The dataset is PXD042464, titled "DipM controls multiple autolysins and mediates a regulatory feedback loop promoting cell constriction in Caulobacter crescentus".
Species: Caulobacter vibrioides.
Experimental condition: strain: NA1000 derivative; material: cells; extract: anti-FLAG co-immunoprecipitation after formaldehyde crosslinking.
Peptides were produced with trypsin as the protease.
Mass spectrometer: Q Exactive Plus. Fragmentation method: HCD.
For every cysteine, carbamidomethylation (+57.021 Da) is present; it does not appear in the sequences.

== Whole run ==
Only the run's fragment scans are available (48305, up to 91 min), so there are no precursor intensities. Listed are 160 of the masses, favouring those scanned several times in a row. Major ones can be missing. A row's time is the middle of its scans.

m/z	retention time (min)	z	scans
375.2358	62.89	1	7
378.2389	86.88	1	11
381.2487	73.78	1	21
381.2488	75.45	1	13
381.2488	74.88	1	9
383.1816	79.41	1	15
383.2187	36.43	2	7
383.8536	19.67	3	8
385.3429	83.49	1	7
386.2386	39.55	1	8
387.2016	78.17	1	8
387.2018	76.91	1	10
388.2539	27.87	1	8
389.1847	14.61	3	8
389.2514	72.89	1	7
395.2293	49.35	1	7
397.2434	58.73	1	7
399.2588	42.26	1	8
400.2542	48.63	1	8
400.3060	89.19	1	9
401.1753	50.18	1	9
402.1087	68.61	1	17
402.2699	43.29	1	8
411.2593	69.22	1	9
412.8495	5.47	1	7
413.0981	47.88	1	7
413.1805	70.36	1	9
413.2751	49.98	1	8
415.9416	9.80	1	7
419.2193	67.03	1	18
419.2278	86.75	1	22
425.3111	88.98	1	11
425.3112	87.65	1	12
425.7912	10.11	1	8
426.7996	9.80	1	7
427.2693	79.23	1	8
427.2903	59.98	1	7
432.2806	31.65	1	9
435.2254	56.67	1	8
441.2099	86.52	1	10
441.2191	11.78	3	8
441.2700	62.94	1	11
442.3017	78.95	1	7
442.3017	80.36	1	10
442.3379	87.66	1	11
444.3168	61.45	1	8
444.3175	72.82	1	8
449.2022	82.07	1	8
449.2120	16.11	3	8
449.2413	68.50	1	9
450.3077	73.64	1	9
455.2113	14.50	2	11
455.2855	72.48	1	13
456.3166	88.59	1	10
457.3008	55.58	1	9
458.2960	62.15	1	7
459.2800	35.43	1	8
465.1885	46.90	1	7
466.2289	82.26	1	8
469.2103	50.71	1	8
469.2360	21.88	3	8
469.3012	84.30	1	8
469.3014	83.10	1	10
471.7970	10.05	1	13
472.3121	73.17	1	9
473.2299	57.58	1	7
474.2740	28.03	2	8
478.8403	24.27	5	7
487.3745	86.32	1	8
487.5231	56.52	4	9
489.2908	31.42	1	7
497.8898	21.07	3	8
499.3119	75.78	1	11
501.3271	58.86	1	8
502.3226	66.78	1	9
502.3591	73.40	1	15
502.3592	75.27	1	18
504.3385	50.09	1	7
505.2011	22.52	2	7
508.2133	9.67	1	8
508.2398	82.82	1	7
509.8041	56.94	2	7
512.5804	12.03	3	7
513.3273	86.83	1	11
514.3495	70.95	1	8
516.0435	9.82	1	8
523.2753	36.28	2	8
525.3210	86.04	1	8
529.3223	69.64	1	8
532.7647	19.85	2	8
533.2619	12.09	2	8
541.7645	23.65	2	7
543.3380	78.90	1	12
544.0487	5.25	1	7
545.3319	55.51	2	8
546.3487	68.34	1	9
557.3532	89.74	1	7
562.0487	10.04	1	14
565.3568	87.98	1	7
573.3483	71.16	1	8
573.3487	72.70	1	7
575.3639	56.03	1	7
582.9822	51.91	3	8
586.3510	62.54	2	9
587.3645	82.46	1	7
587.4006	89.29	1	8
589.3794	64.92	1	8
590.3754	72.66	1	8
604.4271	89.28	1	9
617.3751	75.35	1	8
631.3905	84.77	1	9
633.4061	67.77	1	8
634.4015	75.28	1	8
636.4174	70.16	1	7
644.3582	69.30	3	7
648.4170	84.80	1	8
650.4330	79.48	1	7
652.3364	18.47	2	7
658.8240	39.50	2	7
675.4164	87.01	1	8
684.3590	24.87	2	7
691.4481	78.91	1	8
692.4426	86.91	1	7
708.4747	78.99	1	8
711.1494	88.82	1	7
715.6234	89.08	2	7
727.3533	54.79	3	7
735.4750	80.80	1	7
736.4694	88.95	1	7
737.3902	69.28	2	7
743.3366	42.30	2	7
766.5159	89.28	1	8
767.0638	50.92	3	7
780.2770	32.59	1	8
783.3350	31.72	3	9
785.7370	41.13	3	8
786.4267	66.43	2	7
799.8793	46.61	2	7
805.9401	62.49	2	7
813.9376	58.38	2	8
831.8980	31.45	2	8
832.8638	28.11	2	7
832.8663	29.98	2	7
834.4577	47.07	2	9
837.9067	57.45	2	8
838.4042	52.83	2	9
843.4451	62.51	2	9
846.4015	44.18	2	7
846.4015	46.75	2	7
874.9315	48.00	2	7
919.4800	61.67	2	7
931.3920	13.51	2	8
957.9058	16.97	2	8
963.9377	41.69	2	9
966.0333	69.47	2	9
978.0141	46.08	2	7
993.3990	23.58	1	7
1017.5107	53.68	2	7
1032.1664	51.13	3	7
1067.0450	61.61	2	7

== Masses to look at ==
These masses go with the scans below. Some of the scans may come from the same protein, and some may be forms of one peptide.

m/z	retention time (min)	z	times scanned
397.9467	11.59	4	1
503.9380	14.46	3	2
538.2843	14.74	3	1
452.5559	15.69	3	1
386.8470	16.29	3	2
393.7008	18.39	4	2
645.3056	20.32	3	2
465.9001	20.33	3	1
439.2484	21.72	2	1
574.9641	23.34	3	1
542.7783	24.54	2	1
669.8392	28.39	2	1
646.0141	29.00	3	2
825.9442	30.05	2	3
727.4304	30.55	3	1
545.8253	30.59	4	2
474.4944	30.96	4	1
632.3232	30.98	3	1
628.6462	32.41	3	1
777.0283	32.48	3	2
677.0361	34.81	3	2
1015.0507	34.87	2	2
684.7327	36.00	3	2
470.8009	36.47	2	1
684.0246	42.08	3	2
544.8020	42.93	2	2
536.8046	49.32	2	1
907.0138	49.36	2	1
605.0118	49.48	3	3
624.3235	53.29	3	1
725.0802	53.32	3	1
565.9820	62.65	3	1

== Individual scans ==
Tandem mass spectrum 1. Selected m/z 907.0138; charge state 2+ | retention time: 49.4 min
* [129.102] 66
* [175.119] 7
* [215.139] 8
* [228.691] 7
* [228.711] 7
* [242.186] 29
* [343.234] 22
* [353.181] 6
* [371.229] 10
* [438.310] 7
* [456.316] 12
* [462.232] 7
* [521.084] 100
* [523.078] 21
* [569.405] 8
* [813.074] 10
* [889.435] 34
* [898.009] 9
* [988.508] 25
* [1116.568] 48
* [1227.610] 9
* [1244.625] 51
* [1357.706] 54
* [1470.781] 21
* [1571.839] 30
Match: LKTIIQQVNAELTGER (0.99)
Source protein: OmpH-like outer membrane protein (CCNA_01991, A0A0H3C992)
Ions assigned: {"175.12": "y1+", "462.23": "y4+", "889.44": "y8+", "988.51": "y9+", "1116.57": "y10+", "1244.63": "y11+", "1357.71": "y12+", "1470.78": "y13+", "1571.84": "y14+", "242.19": "b2+", "343.23": "b3+", "456.32": "b4+", "569.41": "b5+", "1227.61": "y11-NH3+", "438.31": "b4-H2O+", "898.01": "parent-H2O++", "215.14": "internal TI"}

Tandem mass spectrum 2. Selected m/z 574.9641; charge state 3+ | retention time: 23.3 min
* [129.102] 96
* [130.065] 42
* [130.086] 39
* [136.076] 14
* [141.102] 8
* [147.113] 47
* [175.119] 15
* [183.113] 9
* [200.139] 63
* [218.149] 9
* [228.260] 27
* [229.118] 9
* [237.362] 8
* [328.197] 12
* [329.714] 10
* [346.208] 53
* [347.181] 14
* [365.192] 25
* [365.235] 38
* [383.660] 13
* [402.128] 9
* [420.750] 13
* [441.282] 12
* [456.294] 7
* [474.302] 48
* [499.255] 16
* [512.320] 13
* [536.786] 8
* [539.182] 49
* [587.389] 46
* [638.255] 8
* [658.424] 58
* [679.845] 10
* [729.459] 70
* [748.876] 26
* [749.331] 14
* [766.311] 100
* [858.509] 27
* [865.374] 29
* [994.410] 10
Match: NLHNDGDVEAALKGAAK (0.99)
Source protein: Membrane-bound aldehyde dehydrogenase, large subunit (CCNA_02352, A0A0H3CA84)
Ions assigned: {"147.11": "y1+", "218.15": "y2+", "346.21": "y4+", "474.30": "y5+", "587.39": "y6+", "658.42": "y7+", "329.71": "y7++", "729.46": "y8+", "365.24": "y8++", "858.51": "y9+", "679.85": "y14++", "499.26": "y15+++", "365.19": "b3+", "766.31": "b7+", "383.66": "b7++", "865.37": "b8+", "994.41": "b9+", "129.10": "y1-H2O+", "130.09": "y1-NH3+", "328.20": "y4-H2O+", "420.75": "y9-H2O++", "347.18": "b3-H2O+", "200.14": "a2+", "229.12": "internal VE"}

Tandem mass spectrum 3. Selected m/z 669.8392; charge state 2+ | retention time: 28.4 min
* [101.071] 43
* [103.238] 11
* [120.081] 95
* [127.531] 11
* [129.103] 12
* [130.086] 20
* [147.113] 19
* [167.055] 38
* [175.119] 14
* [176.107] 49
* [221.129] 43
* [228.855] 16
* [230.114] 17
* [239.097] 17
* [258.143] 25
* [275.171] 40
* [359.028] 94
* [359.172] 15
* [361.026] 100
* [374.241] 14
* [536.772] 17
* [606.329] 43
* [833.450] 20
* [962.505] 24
Match: FTQENLTMVQK (0.99)
Source protein: Methyl-accepting chemotaxis protein (CCNA_02935, A0A0H3CDH1)
Ions assigned: {"147.11": "y1+", "275.17": "y2+", "374.24": "y3+", "606.33": "y5+", "833.45": "y7+", "962.51": "y8+", "129.10": "y1-H2O+", "130.09": "y1-NH3+", "258.14": "y2-NH3+", "536.77": "y9-H2O++", "359.17": "b3-H2O+", "221.13": "a2+", "230.11": "internal TQ", "101.07": "immonium Q", "120.08": "immonium F"}

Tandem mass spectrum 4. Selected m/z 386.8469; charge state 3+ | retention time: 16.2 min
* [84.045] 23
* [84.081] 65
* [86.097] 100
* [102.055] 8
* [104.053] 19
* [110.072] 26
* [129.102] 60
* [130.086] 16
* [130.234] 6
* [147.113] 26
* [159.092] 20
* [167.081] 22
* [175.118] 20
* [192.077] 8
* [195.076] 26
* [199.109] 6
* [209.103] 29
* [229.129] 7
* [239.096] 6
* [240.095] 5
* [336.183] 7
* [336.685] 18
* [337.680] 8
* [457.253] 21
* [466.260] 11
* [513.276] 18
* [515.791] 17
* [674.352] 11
Match: EM[Oxidation]AHPELGMK (0.60); anything else (0.40)
Source protein: Translation initiation factor IF-3 (infC, B8H312), if the peptide is right
Ions assigned: {"147.11": "y1+", "674.35": "y6+", "337.68": "y6++", "129.10": "y1-H2O+", "130.09": "y1-NH3+", "102.06": "a1+", "84.05": "immonium E-H2O", "84.08": "immonium K-NH3", "86.10": "immonium L/I", "104.05": "immonium M", "110.07": "immonium H"}

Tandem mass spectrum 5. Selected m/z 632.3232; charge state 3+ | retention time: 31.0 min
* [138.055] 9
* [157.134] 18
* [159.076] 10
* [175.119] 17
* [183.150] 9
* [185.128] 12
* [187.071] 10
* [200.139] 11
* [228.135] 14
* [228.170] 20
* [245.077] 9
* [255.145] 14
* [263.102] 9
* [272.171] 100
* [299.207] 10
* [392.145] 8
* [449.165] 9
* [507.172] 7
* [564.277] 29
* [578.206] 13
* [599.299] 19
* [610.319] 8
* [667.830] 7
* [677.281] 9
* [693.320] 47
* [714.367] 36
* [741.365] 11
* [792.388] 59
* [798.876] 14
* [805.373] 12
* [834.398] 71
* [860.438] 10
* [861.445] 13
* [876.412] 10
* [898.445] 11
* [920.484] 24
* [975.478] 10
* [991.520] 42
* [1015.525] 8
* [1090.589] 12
Match: VKADFDEVAKVEYEPR (0.99)
Source protein: Translation initiation factor IF-3 (infC, B8H312)
Ions assigned: {"175.12": "y1+", "272.17": "y2+", "564.28": "y4+", "693.32": "y5+", "792.39": "y6+", "920.48": "y7+", "991.52": "y8+", "1090.59": "y9+", "610.32": "y10++", "667.83": "y11++", "741.37": "y12++", "798.88": "y13++", "834.40": "y14++", "898.45": "y15++", "599.30": "y15+++", "228.17": "b2+", "299.21": "b3+", "805.37": "b7+", "975.48": "b9+", "255.15": "y2-NH3+", "159.08": "internal AD-CO", "187.07": "internal AD", "200.14": "internal KA", "245.08": "internal DE", "263.10": "internal DF", "392.15": "internal FDE", "449.17": "internal ADFD", "507.17": "internal DFDE"}

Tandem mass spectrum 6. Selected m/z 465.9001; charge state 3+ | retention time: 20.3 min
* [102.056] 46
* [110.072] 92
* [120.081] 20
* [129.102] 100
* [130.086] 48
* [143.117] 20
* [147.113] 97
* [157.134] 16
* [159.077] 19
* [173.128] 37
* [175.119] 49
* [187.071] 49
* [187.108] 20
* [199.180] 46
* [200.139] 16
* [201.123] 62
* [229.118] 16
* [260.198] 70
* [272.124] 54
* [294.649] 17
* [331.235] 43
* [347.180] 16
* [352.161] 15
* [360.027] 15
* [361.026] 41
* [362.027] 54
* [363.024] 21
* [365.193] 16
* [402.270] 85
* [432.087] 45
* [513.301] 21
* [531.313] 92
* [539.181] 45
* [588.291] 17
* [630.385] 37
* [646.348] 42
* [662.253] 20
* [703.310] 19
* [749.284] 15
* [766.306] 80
Compared with scan 2, this peptide measures about 327.19 Da lighter. The peaks in common include that scan's b3+, b7+ and y1+. Moved by the same mass: that scan's y6+ to 260.20 (y2+ here), y7+ to 331.24 (y3+ here), y8+ to 402.27 (y4+ here), y9+ to 531.31 (y5+ here).
Match: NLHNDGDVEAALK (0.99)
Source protein: Membrane-bound aldehyde dehydrogenase, large subunit (CCNA_02352, A0A0H3CA84)
Ions assigned: {"147.11": "y1+", "260.20": "y2+", "331.24": "y3+", "402.27": "y4+", "531.31": "y5+", "630.39": "y6+", "365.19": "b3+", "766.31": "b7+", "129.10": "y1-H2O+", "130.09": "y1-NH3+", "513.30": "y5-H2O+", "347.18": "b3-H2O+", "749.28": "b7-NH3+", "200.14": "a2+", "201.12": "internal VE-CO", "229.12": "internal VE", "272.12": "internal GDV", "102.06": "immonium E", "110.07": "immonium H"}

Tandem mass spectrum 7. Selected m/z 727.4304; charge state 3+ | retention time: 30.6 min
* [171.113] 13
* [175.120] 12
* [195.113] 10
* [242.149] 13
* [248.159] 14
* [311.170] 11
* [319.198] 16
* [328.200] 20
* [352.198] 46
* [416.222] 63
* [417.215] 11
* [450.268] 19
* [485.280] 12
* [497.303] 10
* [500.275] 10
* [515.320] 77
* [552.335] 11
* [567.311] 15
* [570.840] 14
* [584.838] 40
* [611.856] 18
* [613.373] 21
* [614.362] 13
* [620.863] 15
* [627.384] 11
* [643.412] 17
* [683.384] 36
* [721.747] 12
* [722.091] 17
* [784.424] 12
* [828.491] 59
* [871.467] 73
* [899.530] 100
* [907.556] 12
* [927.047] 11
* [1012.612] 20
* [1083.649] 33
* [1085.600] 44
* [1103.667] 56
Match: KAQTALKDLQAIAGQKPVATK (0.99)
Source protein: Large ribosomal subunit protein uL5 (rplE, B8H4E6)
Ions assigned: {"248.16": "y2+", "319.20": "y3+", "515.32": "y5+", "643.41": "y6+", "828.49": "y8+", "899.53": "y9+", "450.27": "y9++", "1012.61": "y10+", "1083.65": "y11+", "927.05": "y18++", "328.20": "b3+", "613.37": "b6+", "584.84": "b11++", "497.30": "y5-H2O+", "311.17": "b3-NH3+", "721.75": "parent-NH3+++"}
Probable second peptide in the scan: AVAETISTGPIPGSR, charge 2, m/z 728.39; its peaks: b2+ 171.11, y1+ 175.12, b3+ 242.15, y4+ 416.22, y7+ 683.38, y9+ 871.47, y11+ 1085.60

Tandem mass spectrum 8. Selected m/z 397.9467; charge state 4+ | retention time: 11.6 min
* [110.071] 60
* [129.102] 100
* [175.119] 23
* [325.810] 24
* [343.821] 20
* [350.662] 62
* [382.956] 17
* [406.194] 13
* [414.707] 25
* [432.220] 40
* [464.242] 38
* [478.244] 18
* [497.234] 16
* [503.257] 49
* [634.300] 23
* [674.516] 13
Match: VKFRDDGHMAGAER (0.90)
Source protein: Methyl-accepting chemotaxis protein (CCNA_02402, A0A0H3CAJ9)
Ions assigned: {"175.12": "y1+", "432.22": "y4+", "503.26": "y5+", "634.30": "y6+", "497.23": "y13+++", "478.24": "b8++", "110.07": "immonium H"}

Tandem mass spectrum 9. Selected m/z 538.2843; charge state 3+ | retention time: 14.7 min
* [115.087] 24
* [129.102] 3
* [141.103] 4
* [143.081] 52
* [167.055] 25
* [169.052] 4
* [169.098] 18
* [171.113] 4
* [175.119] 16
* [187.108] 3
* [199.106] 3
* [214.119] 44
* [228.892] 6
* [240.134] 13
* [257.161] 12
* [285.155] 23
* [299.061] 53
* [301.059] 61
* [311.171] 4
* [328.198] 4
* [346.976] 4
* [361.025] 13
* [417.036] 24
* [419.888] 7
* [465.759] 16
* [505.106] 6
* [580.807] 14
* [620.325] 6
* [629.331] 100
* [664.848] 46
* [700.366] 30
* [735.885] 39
Match: AAAAAPTEAGGTEAIRR (0.90)
Source protein: Tetratricopeptide repeat family protein (CCNA_01396, A0A0H3C996)
Ions assigned: {"175.12": "y1+", "465.76": "y9++", "580.81": "y11++", "629.33": "y12++", "664.85": "y13++", "700.37": "y14++", "735.89": "y15++", "143.08": "b2+", "214.12": "b3+", "285.16": "b4+", "620.33": "y12-H2O++", "115.09": "a2+", "257.16": "a4+", "141.10": "internal AP-CO", "169.10": "internal AP", "171.11": "internal PT-CO", "199.11": "internal PT", "240.13": "internal AAP", "311.17": "internal AAAP"}

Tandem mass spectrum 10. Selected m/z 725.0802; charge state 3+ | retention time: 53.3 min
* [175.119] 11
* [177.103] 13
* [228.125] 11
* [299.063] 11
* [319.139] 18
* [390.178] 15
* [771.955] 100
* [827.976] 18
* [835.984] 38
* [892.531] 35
Match: GFNAIQPGGPVPRPDVLIVAR (0.90)
Source protein: Exodeoxyribonuclease 7 large subunit (xseA, B8GYM1)
Ions assigned: {"175.12": "y1+", "771.96": "y15++", "835.98": "y16++", "892.53": "y17++", "319.14": "b3+", "390.18": "b4+", "177.10": "a2+"}

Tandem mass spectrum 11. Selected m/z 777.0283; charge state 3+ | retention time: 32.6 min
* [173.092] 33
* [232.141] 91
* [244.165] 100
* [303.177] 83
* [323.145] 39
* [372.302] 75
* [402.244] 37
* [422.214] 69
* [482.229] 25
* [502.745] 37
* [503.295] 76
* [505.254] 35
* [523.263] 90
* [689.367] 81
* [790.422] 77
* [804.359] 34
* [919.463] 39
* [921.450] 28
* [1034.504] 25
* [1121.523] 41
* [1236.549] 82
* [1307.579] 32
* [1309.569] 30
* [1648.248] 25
Match: NAHVTPDSVTADSDETWTVAGR (0.99)
Source protein: Thiazole synthase (thiG, B8GWN0)
Ions assigned: {"232.14": "y2+", "303.18": "y3+", "402.24": "y4+", "503.30": "y5+", "689.37": "y6+", "790.42": "y7+", "919.46": "y8+", "1121.52": "y10+", "1236.55": "y11+", "1307.58": "y12+", "323.15": "b3+", "422.21": "b4+", "523.26": "b5+", "921.45": "b9+", "505.25": "b5-H2O+", "804.36": "b8-H2O+", "502.75": "b10-H2O++", "173.09": "internal TA"}

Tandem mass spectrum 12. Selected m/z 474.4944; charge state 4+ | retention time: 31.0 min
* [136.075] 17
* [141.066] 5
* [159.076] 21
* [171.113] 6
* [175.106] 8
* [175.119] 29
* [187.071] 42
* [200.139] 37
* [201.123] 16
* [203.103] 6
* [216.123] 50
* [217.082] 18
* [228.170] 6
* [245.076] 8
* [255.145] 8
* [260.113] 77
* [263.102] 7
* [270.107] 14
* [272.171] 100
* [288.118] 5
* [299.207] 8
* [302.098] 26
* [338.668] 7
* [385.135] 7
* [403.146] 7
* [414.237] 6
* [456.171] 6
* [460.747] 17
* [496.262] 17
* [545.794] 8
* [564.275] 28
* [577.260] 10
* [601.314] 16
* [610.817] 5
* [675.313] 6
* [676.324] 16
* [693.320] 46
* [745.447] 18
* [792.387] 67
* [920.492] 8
Same neutral mass as scan 5, at another charge and at about the same time. The peaks in common include that scan's b2+, b3+, y1+, y2+, y4+, y5+, y6+ and y7+.
Match: VKADFDEVAKVEYEPR (0.99)
Source protein: Translation initiation factor IF-3 (infC, B8H312)
Ions assigned: {"175.12": "y1+", "272.17": "y2+", "564.28": "y4+", "693.32": "y5+", "792.39": "y6+", "920.49": "y7+", "460.75": "y7++", "496.26": "y8++", "545.79": "y9++", "228.17": "b2+", "299.21": "b3+", "414.24": "b4+", "676.32": "b6+", "338.67": "b6++", "255.15": "y2-NH3+", "675.31": "y5-H2O+", "601.31": "y10-H2O++", "159.08": "internal AD-CO", "171.11": "internal VA", "187.07": "internal AD", "200.14": "internal KA", "217.08": "internal DE-CO", "245.08": "internal DE", "263.10": "internal DF", "136.08": "immonium Y"}

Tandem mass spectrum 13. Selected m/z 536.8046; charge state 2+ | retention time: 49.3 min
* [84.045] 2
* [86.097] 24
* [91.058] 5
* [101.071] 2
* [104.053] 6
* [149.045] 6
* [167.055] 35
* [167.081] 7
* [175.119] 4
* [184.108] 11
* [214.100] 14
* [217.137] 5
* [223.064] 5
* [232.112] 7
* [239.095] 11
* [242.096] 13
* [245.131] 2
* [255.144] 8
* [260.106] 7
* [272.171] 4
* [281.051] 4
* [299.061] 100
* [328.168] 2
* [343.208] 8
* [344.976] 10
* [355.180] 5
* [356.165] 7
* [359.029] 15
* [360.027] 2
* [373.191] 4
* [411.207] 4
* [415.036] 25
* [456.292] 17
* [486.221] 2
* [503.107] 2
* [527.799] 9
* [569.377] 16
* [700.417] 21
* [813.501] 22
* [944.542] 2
Match: QMIMILAPR (0.99)
Source protein: Translation initiation factor IF-3 (infC, B8H312)
Ions assigned: {"175.12": "y1+", "272.17": "y2+", "343.21": "y3+", "456.29": "y4+", "569.38": "y5+", "700.42": "y6+", "813.50": "y7+", "944.54": "y8+", "260.11": "b2+", "373.19": "b3+", "255.14": "y2-NH3+", "242.10": "b2-H2O+", "355.18": "b3-H2O+", "356.17": "b3-NH3+", "486.22": "b4-H2O+", "101.07": "a1+", "232.11": "a2+", "527.80": "parent-H2O++", "217.14": "internal MI-CO", "245.13": "internal MI", "84.05": "immonium Q-NH3", "86.10": "immonium L/I", "104.05": "immonium M"}

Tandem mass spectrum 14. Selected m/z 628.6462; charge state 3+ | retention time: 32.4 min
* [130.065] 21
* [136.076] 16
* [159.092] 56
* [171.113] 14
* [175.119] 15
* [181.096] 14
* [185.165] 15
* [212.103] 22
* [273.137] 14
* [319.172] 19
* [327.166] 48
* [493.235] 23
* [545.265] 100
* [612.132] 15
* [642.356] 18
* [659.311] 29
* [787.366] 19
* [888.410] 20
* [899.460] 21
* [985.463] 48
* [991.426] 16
Match: DGKVEIWAPTQNPESGR (0.99)
Source protein: Membrane-bound aldehyde dehydrogenase, large subunit (CCNA_02352, A0A0H3CA84)
Ions assigned: {"175.12": "y1+", "319.17": "y3+", "545.27": "y5+", "273.14": "y5++", "659.31": "y6+", "787.37": "y7+", "888.41": "y8+", "985.46": "y9+", "493.24": "y9++", "642.36": "b6+", "899.46": "b8+", "212.10": "internal NP", "327.17": "internal PTQ", "159.09": "immonium W"}

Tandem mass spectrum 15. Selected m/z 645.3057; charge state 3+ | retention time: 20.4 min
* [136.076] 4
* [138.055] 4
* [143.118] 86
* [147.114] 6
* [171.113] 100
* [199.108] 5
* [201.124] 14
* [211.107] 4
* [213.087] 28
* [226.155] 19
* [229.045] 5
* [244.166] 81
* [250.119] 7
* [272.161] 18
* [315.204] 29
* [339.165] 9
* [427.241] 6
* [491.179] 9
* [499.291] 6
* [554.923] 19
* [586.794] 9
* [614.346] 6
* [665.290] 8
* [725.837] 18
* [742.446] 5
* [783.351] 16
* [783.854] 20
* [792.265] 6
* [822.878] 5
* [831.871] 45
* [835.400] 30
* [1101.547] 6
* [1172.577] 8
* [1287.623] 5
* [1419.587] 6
Match: AVTPDYDADDEKEAVAPK (0.99)
Source protein: TIGR02300 family protein (CCNA_03705, A0A0H3CDT2)
Ions assigned: {"147.11": "y1+", "244.17": "y2+", "315.20": "y3+", "614.35": "y6+", "742.45": "y7+", "1101.55": "y10+", "1172.58": "y11+", "586.79": "y11++", "1287.62": "y12+", "725.84": "y13++", "783.35": "y14++", "831.87": "y15++", "554.92": "y15+++", "171.11": "b2+", "272.16": "b3+", "226.16": "y2-H2O+", "427.24": "y8-H2O++", "822.88": "y15-H2O++", "143.12": "a2+", "199.11": "internal TP", "201.12": "internal VT", "213.09": "internal PD", "491.18": "internal PDYD", "136.08": "immonium Y", "783.85": "y14++ M+1"}

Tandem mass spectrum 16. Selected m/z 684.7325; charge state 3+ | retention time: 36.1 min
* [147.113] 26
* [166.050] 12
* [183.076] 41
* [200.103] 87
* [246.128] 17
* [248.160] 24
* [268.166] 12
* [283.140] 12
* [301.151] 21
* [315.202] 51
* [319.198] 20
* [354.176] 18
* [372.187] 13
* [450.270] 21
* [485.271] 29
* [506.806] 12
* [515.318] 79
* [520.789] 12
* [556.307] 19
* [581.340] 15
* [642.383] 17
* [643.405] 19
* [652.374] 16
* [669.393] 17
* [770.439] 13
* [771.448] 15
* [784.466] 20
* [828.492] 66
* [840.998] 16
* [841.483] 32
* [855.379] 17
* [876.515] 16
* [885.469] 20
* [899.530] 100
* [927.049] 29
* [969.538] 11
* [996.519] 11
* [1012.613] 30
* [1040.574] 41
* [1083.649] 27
Compared with scan 7, this peptide measures about 128.09 Da lighter. The peaks in common include that scan's y5+, y6+, y8+, y9+, y9++, y10+, y11+ and y18++. Shifted by that mass, divided by the ion's charge: scan 7's b3+ to 200.10 (b2+ here), b6+ to 485.27 (b5+ here), b11++ to 520.79 (b10++ here).
Match: AQTALKDLQAIAGQKPVATK (0.99)
Source protein: Large ribosomal subunit protein uL5 (rplE, B8H4E6)
Ions assigned: {"147.11": "y1+", "248.16": "y2+", "319.20": "y3+", "515.32": "y5+", "643.41": "y6+", "828.49": "y8+", "899.53": "y9+", "450.27": "y9++", "1012.61": "y10+", "506.81": "y10++", "1083.65": "y11+", "784.47": "y15++", "841.00": "y16++", "876.52": "y17++", "927.05": "y18++", "200.10": "b2+", "301.15": "b3+", "372.19": "b4+", "485.27": "b5+", "841.48": "b8+", "969.54": "b9+", "1040.57": "b10+", "520.79": "b10++", "183.08": "b2-NH3+", "283.14": "b3-H2O+", "354.18": "b4-H2O+", "268.17": "internal PVA"}

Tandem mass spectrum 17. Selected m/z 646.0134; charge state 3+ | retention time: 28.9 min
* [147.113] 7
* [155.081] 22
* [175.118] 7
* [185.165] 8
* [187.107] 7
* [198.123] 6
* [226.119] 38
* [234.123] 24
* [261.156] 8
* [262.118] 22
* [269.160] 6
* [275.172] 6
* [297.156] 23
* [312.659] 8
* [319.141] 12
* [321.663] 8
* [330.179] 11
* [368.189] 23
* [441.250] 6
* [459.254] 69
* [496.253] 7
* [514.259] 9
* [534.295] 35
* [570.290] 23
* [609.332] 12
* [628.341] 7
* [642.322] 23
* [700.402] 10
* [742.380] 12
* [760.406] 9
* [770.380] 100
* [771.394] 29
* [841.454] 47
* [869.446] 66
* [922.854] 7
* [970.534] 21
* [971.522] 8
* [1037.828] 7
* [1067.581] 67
Match: ERLDQQVPGAAALQPTNK (0.99)
Source protein: OmpH-like outer membrane protein (CCNA_01991, A0A0H3C992)
Ions assigned: {"147.11": "y1+", "261.16": "y2+", "459.25": "y4+", "700.40": "y6+", "970.53": "y10+", "1067.58": "y11+", "534.30": "y11++", "514.26": "b4+", "642.32": "b5+", "321.66": "b5++", "770.38": "b6+", "869.45": "b7+", "441.25": "y4-H2O+", "570.29": "y5-NH3+", "760.41": "y15-H2O++", "496.25": "b4-H2O+", "312.66": "b5-H2O++", "742.38": "a6+", "841.45": "a7+", "155.08": "internal PG", "198.12": "internal QP-CO", "226.12": "internal QP", "297.16": "internal PGAA"}

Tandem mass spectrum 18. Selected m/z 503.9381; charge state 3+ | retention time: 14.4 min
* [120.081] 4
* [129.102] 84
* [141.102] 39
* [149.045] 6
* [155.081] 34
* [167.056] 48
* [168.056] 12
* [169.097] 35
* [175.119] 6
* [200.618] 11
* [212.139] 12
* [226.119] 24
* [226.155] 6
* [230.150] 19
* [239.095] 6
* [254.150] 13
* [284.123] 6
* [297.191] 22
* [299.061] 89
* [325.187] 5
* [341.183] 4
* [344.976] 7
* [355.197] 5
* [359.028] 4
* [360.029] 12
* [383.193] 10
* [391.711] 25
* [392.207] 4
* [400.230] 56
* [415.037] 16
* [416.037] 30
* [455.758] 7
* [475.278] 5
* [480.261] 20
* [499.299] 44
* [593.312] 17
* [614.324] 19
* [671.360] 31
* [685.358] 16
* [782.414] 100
Match: unassigned

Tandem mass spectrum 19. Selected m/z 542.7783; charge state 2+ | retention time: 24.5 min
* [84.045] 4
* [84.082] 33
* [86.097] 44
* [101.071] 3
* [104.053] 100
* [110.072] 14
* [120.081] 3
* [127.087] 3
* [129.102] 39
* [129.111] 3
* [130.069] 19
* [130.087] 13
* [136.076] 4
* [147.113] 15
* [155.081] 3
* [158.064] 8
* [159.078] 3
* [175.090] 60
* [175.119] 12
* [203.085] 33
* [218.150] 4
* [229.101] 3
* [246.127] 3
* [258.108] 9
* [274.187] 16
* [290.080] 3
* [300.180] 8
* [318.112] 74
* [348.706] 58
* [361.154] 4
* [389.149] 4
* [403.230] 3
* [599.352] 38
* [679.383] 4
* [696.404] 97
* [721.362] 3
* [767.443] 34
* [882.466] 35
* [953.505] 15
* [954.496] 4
Match: MADAPPVEVR (0.99)
Source protein: Membrane-bound aldehyde dehydrogenase, large subunit (CCNA_02352, A0A0H3CA84)
Ions assigned: {"175.12": "y1+", "274.19": "y2+", "403.23": "y3+", "599.35": "y5+", "300.18": "y5++", "696.40": "y6+", "348.71": "y6++", "767.44": "y7+", "882.47": "y8+", "953.51": "y9+", "203.09": "b2+", "318.11": "b3+", "389.15": "b4+", "679.38": "y6-NH3+", "175.09": "a2+", "361.15": "a4+", "258.11": "internal ADA", "84.05": "immonium E-H2O", "104.05": "immonium M"}

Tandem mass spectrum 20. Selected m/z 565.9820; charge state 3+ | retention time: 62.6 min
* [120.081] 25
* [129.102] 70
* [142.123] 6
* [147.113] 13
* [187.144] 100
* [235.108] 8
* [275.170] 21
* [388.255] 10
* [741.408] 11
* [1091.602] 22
Match: TLDFKGGLDTFLLGAK (0.90)
Source protein: Large ribosomal subunit protein bL28 (rpmB, B8H0R5)
Ions assigned: {"147.11": "y1+", "275.17": "y3+", "388.26": "y4+", "1091.60": "y11+", "741.41": "y14++", "129.10": "y1-H2O+", "187.14": "a2+", "120.08": "immonium F"}

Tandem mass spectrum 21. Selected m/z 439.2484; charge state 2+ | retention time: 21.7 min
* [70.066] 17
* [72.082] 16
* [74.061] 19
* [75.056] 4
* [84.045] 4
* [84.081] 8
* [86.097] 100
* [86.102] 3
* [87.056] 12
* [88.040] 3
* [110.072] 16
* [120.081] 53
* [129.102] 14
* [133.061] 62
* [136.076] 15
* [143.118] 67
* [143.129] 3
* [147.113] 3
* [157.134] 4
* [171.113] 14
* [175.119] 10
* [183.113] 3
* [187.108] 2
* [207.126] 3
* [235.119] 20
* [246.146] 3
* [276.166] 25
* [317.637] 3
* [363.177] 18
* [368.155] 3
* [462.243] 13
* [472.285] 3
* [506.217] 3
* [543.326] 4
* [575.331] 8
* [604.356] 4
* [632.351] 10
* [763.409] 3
Match: unidentified

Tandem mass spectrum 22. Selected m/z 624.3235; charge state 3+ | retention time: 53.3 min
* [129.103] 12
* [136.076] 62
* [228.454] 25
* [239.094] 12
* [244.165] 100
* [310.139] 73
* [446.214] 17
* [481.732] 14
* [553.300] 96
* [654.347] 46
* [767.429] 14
Match: ASYGELAQAAAALTPPDPK (0.60); anything else (0.40)
Source protein: Membrane-bound aldehyde dehydrogenase, large subunit (CCNA_02352, A0A0H3CA84), if the peptide is right
Ions assigned: {"244.17": "y2+", "553.30": "y5+", "654.35": "y6+", "767.43": "y7+", "129.10": "y1-H2O+", "310.14": "internal PPD", "136.08": "immonium Y"}

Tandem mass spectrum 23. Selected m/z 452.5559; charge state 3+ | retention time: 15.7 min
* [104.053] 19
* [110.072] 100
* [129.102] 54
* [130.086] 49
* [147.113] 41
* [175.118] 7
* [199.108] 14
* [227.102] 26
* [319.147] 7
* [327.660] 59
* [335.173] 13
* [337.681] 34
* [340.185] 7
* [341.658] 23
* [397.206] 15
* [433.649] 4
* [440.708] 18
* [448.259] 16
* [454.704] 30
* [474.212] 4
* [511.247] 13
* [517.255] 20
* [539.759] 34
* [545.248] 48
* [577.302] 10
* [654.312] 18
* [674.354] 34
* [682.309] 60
Match: GREMAHPELGMK (0.99)
Source protein: Translation initiation factor IF-3 (infC, B8H312)
Ions assigned: {"147.11": "y1+", "335.17": "y3+", "448.26": "y4+", "577.30": "y5+", "674.35": "y6+", "337.68": "y6++", "474.21": "b4+", "545.25": "b5+", "682.31": "b6+", "341.66": "b6++", "454.70": "b8++", "511.25": "b9++", "539.76": "b10++", "129.10": "y1-H2O+", "130.09": "y1-NH3+", "397.21": "y7-H2O++", "517.26": "a5+", "654.31": "a6+", "199.11": "internal PE-CO", "227.10": "internal PE", "340.19": "internal PEL", "104.05": "immonium M", "110.07": "immonium H"}

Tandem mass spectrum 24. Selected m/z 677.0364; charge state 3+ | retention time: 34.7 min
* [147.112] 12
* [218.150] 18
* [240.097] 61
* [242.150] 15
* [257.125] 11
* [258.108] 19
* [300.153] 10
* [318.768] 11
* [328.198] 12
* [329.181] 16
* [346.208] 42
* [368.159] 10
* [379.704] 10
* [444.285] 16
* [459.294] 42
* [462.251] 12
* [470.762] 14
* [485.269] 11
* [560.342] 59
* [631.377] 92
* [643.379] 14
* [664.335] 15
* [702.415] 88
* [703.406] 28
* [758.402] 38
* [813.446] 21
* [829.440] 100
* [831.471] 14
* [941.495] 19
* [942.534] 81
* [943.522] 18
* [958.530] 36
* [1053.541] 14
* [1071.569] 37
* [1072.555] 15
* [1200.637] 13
Match: KTTIAQDALEQQAATLQAK (0.99)
Source protein: OmpH-like outer membrane protein (CCNA_01991, A0A0H3C992)
Ions assigned: {"147.11": "y1+", "218.15": "y2+", "346.21": "y3+", "459.29": "y4+", "560.34": "y5+", "631.38": "y6+", "702.42": "y7+", "958.53": "y9+", "444.29": "b4+", "643.38": "b6+", "758.40": "b7+", "379.70": "b7++", "829.44": "b8+", "942.53": "b9+", "1071.57": "b10+", "664.34": "b12++", "328.20": "y3-H2O+", "329.18": "y3-NH3+", "813.45": "y8-NH3+", "941.50": "y9-NH3+", "470.76": "y9-H2O++", "1053.54": "b10-H2O+", "240.10": "internal EQ-H2O", "242.15": "internal LQ", "257.13": "internal QQ", "258.11": "internal EQ", "300.15": "internal DAL"}

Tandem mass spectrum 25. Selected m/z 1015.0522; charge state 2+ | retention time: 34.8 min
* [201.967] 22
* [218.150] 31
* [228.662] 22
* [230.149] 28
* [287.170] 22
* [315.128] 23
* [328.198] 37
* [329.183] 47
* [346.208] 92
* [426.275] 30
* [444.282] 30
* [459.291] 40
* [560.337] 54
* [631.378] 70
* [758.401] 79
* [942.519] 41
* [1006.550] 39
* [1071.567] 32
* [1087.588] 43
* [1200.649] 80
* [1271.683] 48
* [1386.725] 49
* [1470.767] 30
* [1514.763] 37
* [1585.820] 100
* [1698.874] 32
Same neutral mass as scan 24, at another charge and at about the same time. The peaks in common include scan 24's b7+, b9+, b10+, y2+, y3+, y4+, y5+ and y6+.
Match: KTTIAQDALEQQAATLQAK (0.99)
Source protein: OmpH-like outer membrane protein (CCNA_01991, A0A0H3C992)
Ions assigned: {"218.15": "y2+", "346.21": "y3+", "459.29": "y4+", "560.34": "y5+", "631.38": "y6+", "1087.59": "y10+", "1200.65": "y11+", "1271.68": "y12+", "1386.73": "y13+", "1514.76": "y14+", "1585.82": "y15+", "1698.87": "y16+", "230.15": "b2+", "444.28": "b4+", "758.40": "b7+", "942.52": "b9+", "1071.57": "b10+", "328.20": "y3-H2O+", "329.18": "y3-NH3+", "426.28": "b4-H2O+", "1006.55": "parent-NH3++", "315.13": "internal AQD"}

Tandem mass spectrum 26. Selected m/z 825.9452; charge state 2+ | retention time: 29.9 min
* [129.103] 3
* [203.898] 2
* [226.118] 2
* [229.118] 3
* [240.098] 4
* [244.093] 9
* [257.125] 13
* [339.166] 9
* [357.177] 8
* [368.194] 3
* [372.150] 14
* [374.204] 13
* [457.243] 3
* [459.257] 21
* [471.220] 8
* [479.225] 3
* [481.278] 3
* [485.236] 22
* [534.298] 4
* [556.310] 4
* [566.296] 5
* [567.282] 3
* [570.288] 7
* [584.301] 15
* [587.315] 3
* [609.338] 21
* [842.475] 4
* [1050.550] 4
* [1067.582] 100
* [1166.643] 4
Relative to scan 17, the neutral mass is about 285.14 Da lighter. Recurring here: that scan's y4+, y11+ and y11++. Moved by the same mass: scan 17's b4+ to 229.12 (b2+ here), b5+ to 357.18 (b3+ here), b6+ to 485.24 (b4+ here), b7+ to 584.30 (b5+ here).
Match: LDQQVPGAAALQPTNK (0.90)
Source protein: OmpH-like outer membrane protein (CCNA_01991, A0A0H3C992)
Ions assigned: {"459.26": "y4+", "587.32": "y5+", "842.48": "y8+", "1067.58": "y11+", "534.30": "y11++", "1166.64": "y12+", "229.12": "b2+", "357.18": "b3+", "485.24": "b4+", "584.30": "b5+", "129.10": "y1-H2O+", "570.29": "y5-NH3+", "1050.55": "y11-NH3+", "339.17": "b3-H2O+", "566.30": "b5-H2O+", "567.28": "b5-NH3+", "457.24": "a4+", "556.31": "a5+", "226.12": "internal QP", "244.09": "internal DQ", "257.13": "internal QQ", "368.19": "internal PGAAA", "372.15": "internal DQQ", "471.22": "internal DQQV", "481.28": "internal PGAAAL"}

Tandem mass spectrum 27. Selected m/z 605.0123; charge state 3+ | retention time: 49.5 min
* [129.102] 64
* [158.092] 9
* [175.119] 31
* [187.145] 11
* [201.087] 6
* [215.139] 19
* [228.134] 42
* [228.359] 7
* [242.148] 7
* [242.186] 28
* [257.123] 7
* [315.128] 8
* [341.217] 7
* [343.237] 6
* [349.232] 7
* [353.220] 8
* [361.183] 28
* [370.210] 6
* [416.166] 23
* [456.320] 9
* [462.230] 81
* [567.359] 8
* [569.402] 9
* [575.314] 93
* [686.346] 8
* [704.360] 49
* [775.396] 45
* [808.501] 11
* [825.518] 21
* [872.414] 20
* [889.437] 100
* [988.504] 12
The same neutral mass as scan 1, in a different charge state and at about the same time. Shared peaks include scan 1's b2+, b3+, b4+, b5+, y1+, y4+, y8+ and y9+.
Match: LKTIIQQVNAELTGER (0.99)
Source protein: OmpH-like outer membrane protein (CCNA_01991, A0A0H3C992)
Ions assigned: {"175.12": "y1+", "361.18": "y3+", "462.23": "y4+", "575.31": "y5+", "704.36": "y6+", "775.40": "y7+", "889.44": "y8+", "988.50": "y9+", "242.19": "b2+", "343.24": "b3+", "456.32": "b4+", "569.40": "b5+", "349.23": "b6++", "825.52": "b7+", "158.09": "y1-NH3+", "686.35": "y6-H2O+", "872.41": "y8-NH3+", "187.15": "internal TI-CO", "201.09": "internal AE", "215.14": "internal TI", "228.13": "internal QV", "242.15": "internal IQ", "257.12": "internal QQ", "315.13": "internal NAE", "370.21": "internal IQQ"}

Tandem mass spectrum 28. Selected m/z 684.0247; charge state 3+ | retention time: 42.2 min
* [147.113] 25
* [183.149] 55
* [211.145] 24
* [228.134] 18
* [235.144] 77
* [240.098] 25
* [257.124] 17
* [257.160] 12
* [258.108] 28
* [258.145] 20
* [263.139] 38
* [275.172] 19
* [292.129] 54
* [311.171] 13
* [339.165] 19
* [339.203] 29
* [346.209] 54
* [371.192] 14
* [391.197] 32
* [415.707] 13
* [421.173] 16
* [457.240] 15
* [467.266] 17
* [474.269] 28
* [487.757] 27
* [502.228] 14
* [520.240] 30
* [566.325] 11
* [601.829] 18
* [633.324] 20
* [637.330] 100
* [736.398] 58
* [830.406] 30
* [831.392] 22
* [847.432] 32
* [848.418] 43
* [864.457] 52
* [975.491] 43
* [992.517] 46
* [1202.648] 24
Match: VYQELNTPIQQVYQAQK (0.99)
Source protein: OmpH-like outer membrane protein (CCNA_01991, A0A0H3C992)
Ions assigned: {"147.11": "y1+", "275.17": "y2+", "346.21": "y3+", "474.27": "y4+", "637.33": "y5+", "736.40": "y6+", "864.46": "y7+", "992.52": "y8+", "1202.65": "y10+", "601.83": "y10++", "263.14": "b2+", "391.20": "b3+", "520.24": "b4+", "633.32": "b5+", "848.42": "b7+", "257.16": "y2-H2O+", "258.15": "y2-NH3+", "457.24": "y4-NH3+", "847.43": "y7-NH3+", "975.49": "y8-NH3+", "502.23": "b4-H2O+", "830.41": "b7-H2O+", "831.39": "b7-NH3+", "235.14": "a2+", "183.15": "internal PI-CO", "211.15": "internal PI", "228.13": "internal LN", "240.10": "internal QE-H2O", "257.12": "internal QQ", "258.11": "internal QE", "292.13": "internal YQ", "339.20": "internal PIQ", "371.19": "internal QEL", "421.17": "internal YQE"}

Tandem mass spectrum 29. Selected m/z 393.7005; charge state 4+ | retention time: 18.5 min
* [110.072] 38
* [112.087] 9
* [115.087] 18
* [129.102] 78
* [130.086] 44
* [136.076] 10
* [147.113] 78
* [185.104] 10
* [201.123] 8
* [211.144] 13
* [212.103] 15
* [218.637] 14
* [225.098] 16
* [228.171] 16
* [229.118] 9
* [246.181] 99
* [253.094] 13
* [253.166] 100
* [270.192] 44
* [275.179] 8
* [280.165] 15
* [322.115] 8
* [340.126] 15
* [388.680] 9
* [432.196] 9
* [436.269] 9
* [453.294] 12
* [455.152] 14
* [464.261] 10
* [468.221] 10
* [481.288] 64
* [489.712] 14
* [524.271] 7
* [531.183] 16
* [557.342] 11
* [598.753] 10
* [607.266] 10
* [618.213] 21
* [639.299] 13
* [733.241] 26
Match: LRPNIDSHDYDVK (0.99)
Source protein: Translation initiation factor IF-3 (infC, B8H312)
Ions assigned: {"147.11": "y1+", "246.18": "y2+", "524.27": "y4+", "639.30": "y5+", "388.68": "y6++", "432.20": "y7++", "489.71": "y8++", "270.19": "b2+", "481.29": "b4+", "129.10": "y1-H2O+", "130.09": "y1-NH3+", "228.17": "y2-H2O+", "253.17": "b2-NH3+", "464.26": "b4-NH3+", "453.29": "a4+", "201.12": "internal ID-CO", "212.10": "internal PN", "225.10": "internal SH", "229.12": "internal ID", "253.09": "internal HD", "322.12": "internal DSH-H2O", "340.13": "internal DSH", "455.15": "internal DSHD", "531.18": "internal HDYD", "110.07": "immonium H", "112.09": "immonium R-NH3", "136.08": "immonium Y"}

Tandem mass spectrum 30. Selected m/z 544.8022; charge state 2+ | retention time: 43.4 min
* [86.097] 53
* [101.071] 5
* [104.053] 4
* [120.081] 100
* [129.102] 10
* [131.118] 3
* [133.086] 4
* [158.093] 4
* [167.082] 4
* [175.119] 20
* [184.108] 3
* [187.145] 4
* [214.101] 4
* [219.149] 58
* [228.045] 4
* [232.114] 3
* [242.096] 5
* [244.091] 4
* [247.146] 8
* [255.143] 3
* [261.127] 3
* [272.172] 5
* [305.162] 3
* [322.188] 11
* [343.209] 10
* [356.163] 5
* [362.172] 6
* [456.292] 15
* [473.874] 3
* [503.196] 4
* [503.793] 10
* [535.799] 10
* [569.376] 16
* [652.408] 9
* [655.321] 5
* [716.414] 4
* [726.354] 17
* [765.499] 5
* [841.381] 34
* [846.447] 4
Relative to scan 13, the neutral mass is about 16.00 Da heavier. The peaks in common include scan 13's y1+, y2+, y3+, y4+ and y5+. Shifted by that mass: that scan's y6+ to 716.41.
Match: QMIM[Oxidation]ILAPR (0.99)
Source protein: Translation initiation factor IF-3 (infC, B8H312)
Ions assigned: {"175.12": "y1+", "272.17": "y2+", "343.21": "y3+", "456.29": "y4+", "569.38": "y5+", "716.41": "y6+", "158.09": "y1-NH3+", "255.14": "y2-NH3+", "765.50": "y7-CH4SO+", "242.10": "b2-H2O+", "356.16": "b3-NH3+", "503.20": "b4-NH3+", "101.07": "a1+", "232.11": "a2+", "535.80": "parent-H2O++", "86.10": "immonium L/I", "104.05": "immonium M"}
Probable second peptide in the scan: FVDAGFEFR, charge 2, m/z 544.26; its peaks: b2+ 247.15, y2+ 322.19, b3+ 362.17, y5+ 655.32, y6+ 726.35, y7+ 841.38

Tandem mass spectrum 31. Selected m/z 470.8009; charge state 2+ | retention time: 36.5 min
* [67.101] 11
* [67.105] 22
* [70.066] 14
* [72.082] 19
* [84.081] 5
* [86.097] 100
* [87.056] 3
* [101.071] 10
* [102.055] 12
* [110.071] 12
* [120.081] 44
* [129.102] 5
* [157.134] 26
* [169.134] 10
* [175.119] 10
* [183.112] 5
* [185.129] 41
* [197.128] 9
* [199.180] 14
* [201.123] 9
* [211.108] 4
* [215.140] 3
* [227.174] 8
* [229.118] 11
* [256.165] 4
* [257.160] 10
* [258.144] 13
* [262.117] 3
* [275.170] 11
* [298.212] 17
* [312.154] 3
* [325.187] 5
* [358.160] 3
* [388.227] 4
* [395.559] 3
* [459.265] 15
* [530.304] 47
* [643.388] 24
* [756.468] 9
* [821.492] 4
Match: ALLIAAAAAR (0.99)
Source protein: Membrane-bound aldehyde dehydrogenase, large subunit (CCNA_02352, A0A0H3CA84)
Ions assigned: {"175.12": "y1+", "388.23": "y4+", "459.27": "y5+", "530.30": "y6+", "643.39": "y7+", "756.47": "y8+", "185.13": "b2+", "298.21": "b3+", "157.13": "a2+", "199.18": "internal LL-CO", "227.17": "internal LL", "256.17": "internal IAA", "86.10": "immonium L/I"}

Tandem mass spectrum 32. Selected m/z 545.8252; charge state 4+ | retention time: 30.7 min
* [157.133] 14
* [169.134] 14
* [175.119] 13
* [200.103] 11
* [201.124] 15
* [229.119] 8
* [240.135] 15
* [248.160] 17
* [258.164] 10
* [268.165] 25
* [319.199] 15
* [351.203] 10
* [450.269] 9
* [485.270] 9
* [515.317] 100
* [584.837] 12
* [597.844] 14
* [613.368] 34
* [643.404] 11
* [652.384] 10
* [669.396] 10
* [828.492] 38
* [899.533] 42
The same neutral mass as scan 7, at another charge and at about the same time. The peaks in common include scan 7's b11++, y2+, y3+, y5+, y6+, y8+, y9+ and y9++.
Match: KAQTALKDLQAIAGQKPVATK (0.90)
Source protein: Large ribosomal subunit protein uL5 (rplE, B8H4E6)
Ions assigned: {"248.16": "y2+", "319.20": "y3+", "515.32": "y5+", "258.16": "y5++", "643.40": "y6+", "828.49": "y8+", "899.53": "y9+", "450.27": "y9++", "613.37": "b6+", "584.84": "b11++", "201.12": "y4-NH3++", "597.84": "y12-NH3++", "200.10": "internal AQ", "229.12": "internal DL", "268.17": "internal PVA", "485.27": "internal KDLQ"}

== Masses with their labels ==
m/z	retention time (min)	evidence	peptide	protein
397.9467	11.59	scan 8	VKFRDDGHMAGAER	Methyl-accepting chemotaxis protein (A0A0H3CAJ9)
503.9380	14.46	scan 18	no label	-
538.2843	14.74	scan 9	AAAAAPTEAGGTEAIRR	Tetratricopeptide repeat family protein (A0A0H3C996)
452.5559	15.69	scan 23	GREMAHPELGMK	infC
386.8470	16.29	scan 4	EM[Oxidation]AHPELGMK (uncertain)	infC, if the peptide is right
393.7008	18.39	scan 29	LRPNIDSHDYDVK	infC
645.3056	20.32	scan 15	AVTPDYDADDEKEAVAPK	TIGR02300 family protein (A0A0H3CDT2)
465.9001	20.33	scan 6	NLHNDGDVEAALK	Membrane-bound aldehyde dehydrogenase, large subunit (A0A0H3CA84)
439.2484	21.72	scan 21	no label	-
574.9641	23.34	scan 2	NLHNDGDVEAALKGAAK	Membrane-bound aldehyde dehydrogenase, large subunit (A0A0H3CA84)
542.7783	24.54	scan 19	MADAPPVEVR	Membrane-bound aldehyde dehydrogenase, large subunit (A0A0H3CA84)
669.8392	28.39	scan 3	FTQENLTMVQK	Methyl-accepting chemotaxis protein (A0A0H3CDH1)
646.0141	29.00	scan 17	ERLDQQVPGAAALQPTNK	OmpH-like outer membrane protein (A0A0H3C992)
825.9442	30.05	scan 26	LDQQVPGAAALQPTNK	OmpH-like outer membrane protein (A0A0H3C992)
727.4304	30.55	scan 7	KAQTALKDLQAIAGQKPVATK	rplE
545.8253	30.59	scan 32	KAQTALKDLQAIAGQKPVATK	rplE
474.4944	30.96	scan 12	VKADFDEVAKVEYEPR	infC
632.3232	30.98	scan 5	VKADFDEVAKVEYEPR	infC
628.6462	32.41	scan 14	DGKVEIWAPTQNPESGR	Membrane-bound aldehyde dehydrogenase, large subunit (A0A0H3CA84)
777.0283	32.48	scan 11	NAHVTPDSVTADSDETWTVAGR	thiG
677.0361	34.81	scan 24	KTTIAQDALEQQAATLQAK	OmpH-like outer membrane protein (A0A0H3C992)
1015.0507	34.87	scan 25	KTTIAQDALEQQAATLQAK	OmpH-like outer membrane protein (A0A0H3C992)
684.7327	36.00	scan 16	AQTALKDLQAIAGQKPVATK	rplE
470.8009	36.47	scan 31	ALLIAAAAAR	Membrane-bound aldehyde dehydrogenase, large subunit (A0A0H3CA84)
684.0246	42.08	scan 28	VYQELNTPIQQVYQAQK	OmpH-like outer membrane protein (A0A0H3C992)
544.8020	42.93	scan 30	QMIM[Oxidation]ILAPR	infC
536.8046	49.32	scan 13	QMIMILAPR	infC
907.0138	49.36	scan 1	LKTIIQQVNAELTGER	OmpH-like outer membrane protein (A0A0H3C992)
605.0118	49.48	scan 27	LKTIIQQVNAELTGER	OmpH-like outer membrane protein (A0A0H3C992)
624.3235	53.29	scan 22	ASYGELAQAAAALTPPDPK (uncertain)	Membrane-bound aldehyde dehydrogenase, large subunit (A0A0H3CA84), if the peptide is right
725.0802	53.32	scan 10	GFNAIQPGGPVPRPDVLIVAR	xseA
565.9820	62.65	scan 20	TLDFKGGLDTFLLGAK	rpmB

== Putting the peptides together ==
- Scans 1, 17, 24, 25, 26, 27 and 28: 5 peptides of OmpH-like outer membrane protein (CCNA_01991, A0A0H3C992). These scans cover residues 67-82, 96-114, 140-156 and 195-212 of its 212 residues.
- Scans 2, 6, 14, 19 and 31: 5 peptides of Membrane-bound aldehyde dehydrogenase, large subunit (CCNA_02352, A0A0H3CA84). These scans cover residues 126-135, 315-331, 358-374 and 670-679 of its 724 residues. Scan 22 may belong here too.
- Scans 5, 12, 13, 23, 29 and 30: 4 peptides of Translation initiation factor IF-3 (infC, B8H312). These scans cover residues 95-107, 129-140, 145-160 and 165-173 of its 173 residues. Scan 4 may belong here too.
- Scans 7, 16 and 32: 2 peptides of Large ribosomal subunit protein uL5 (rplE, B8H4E6). These scans cover residues 55-75 of its 185 residues.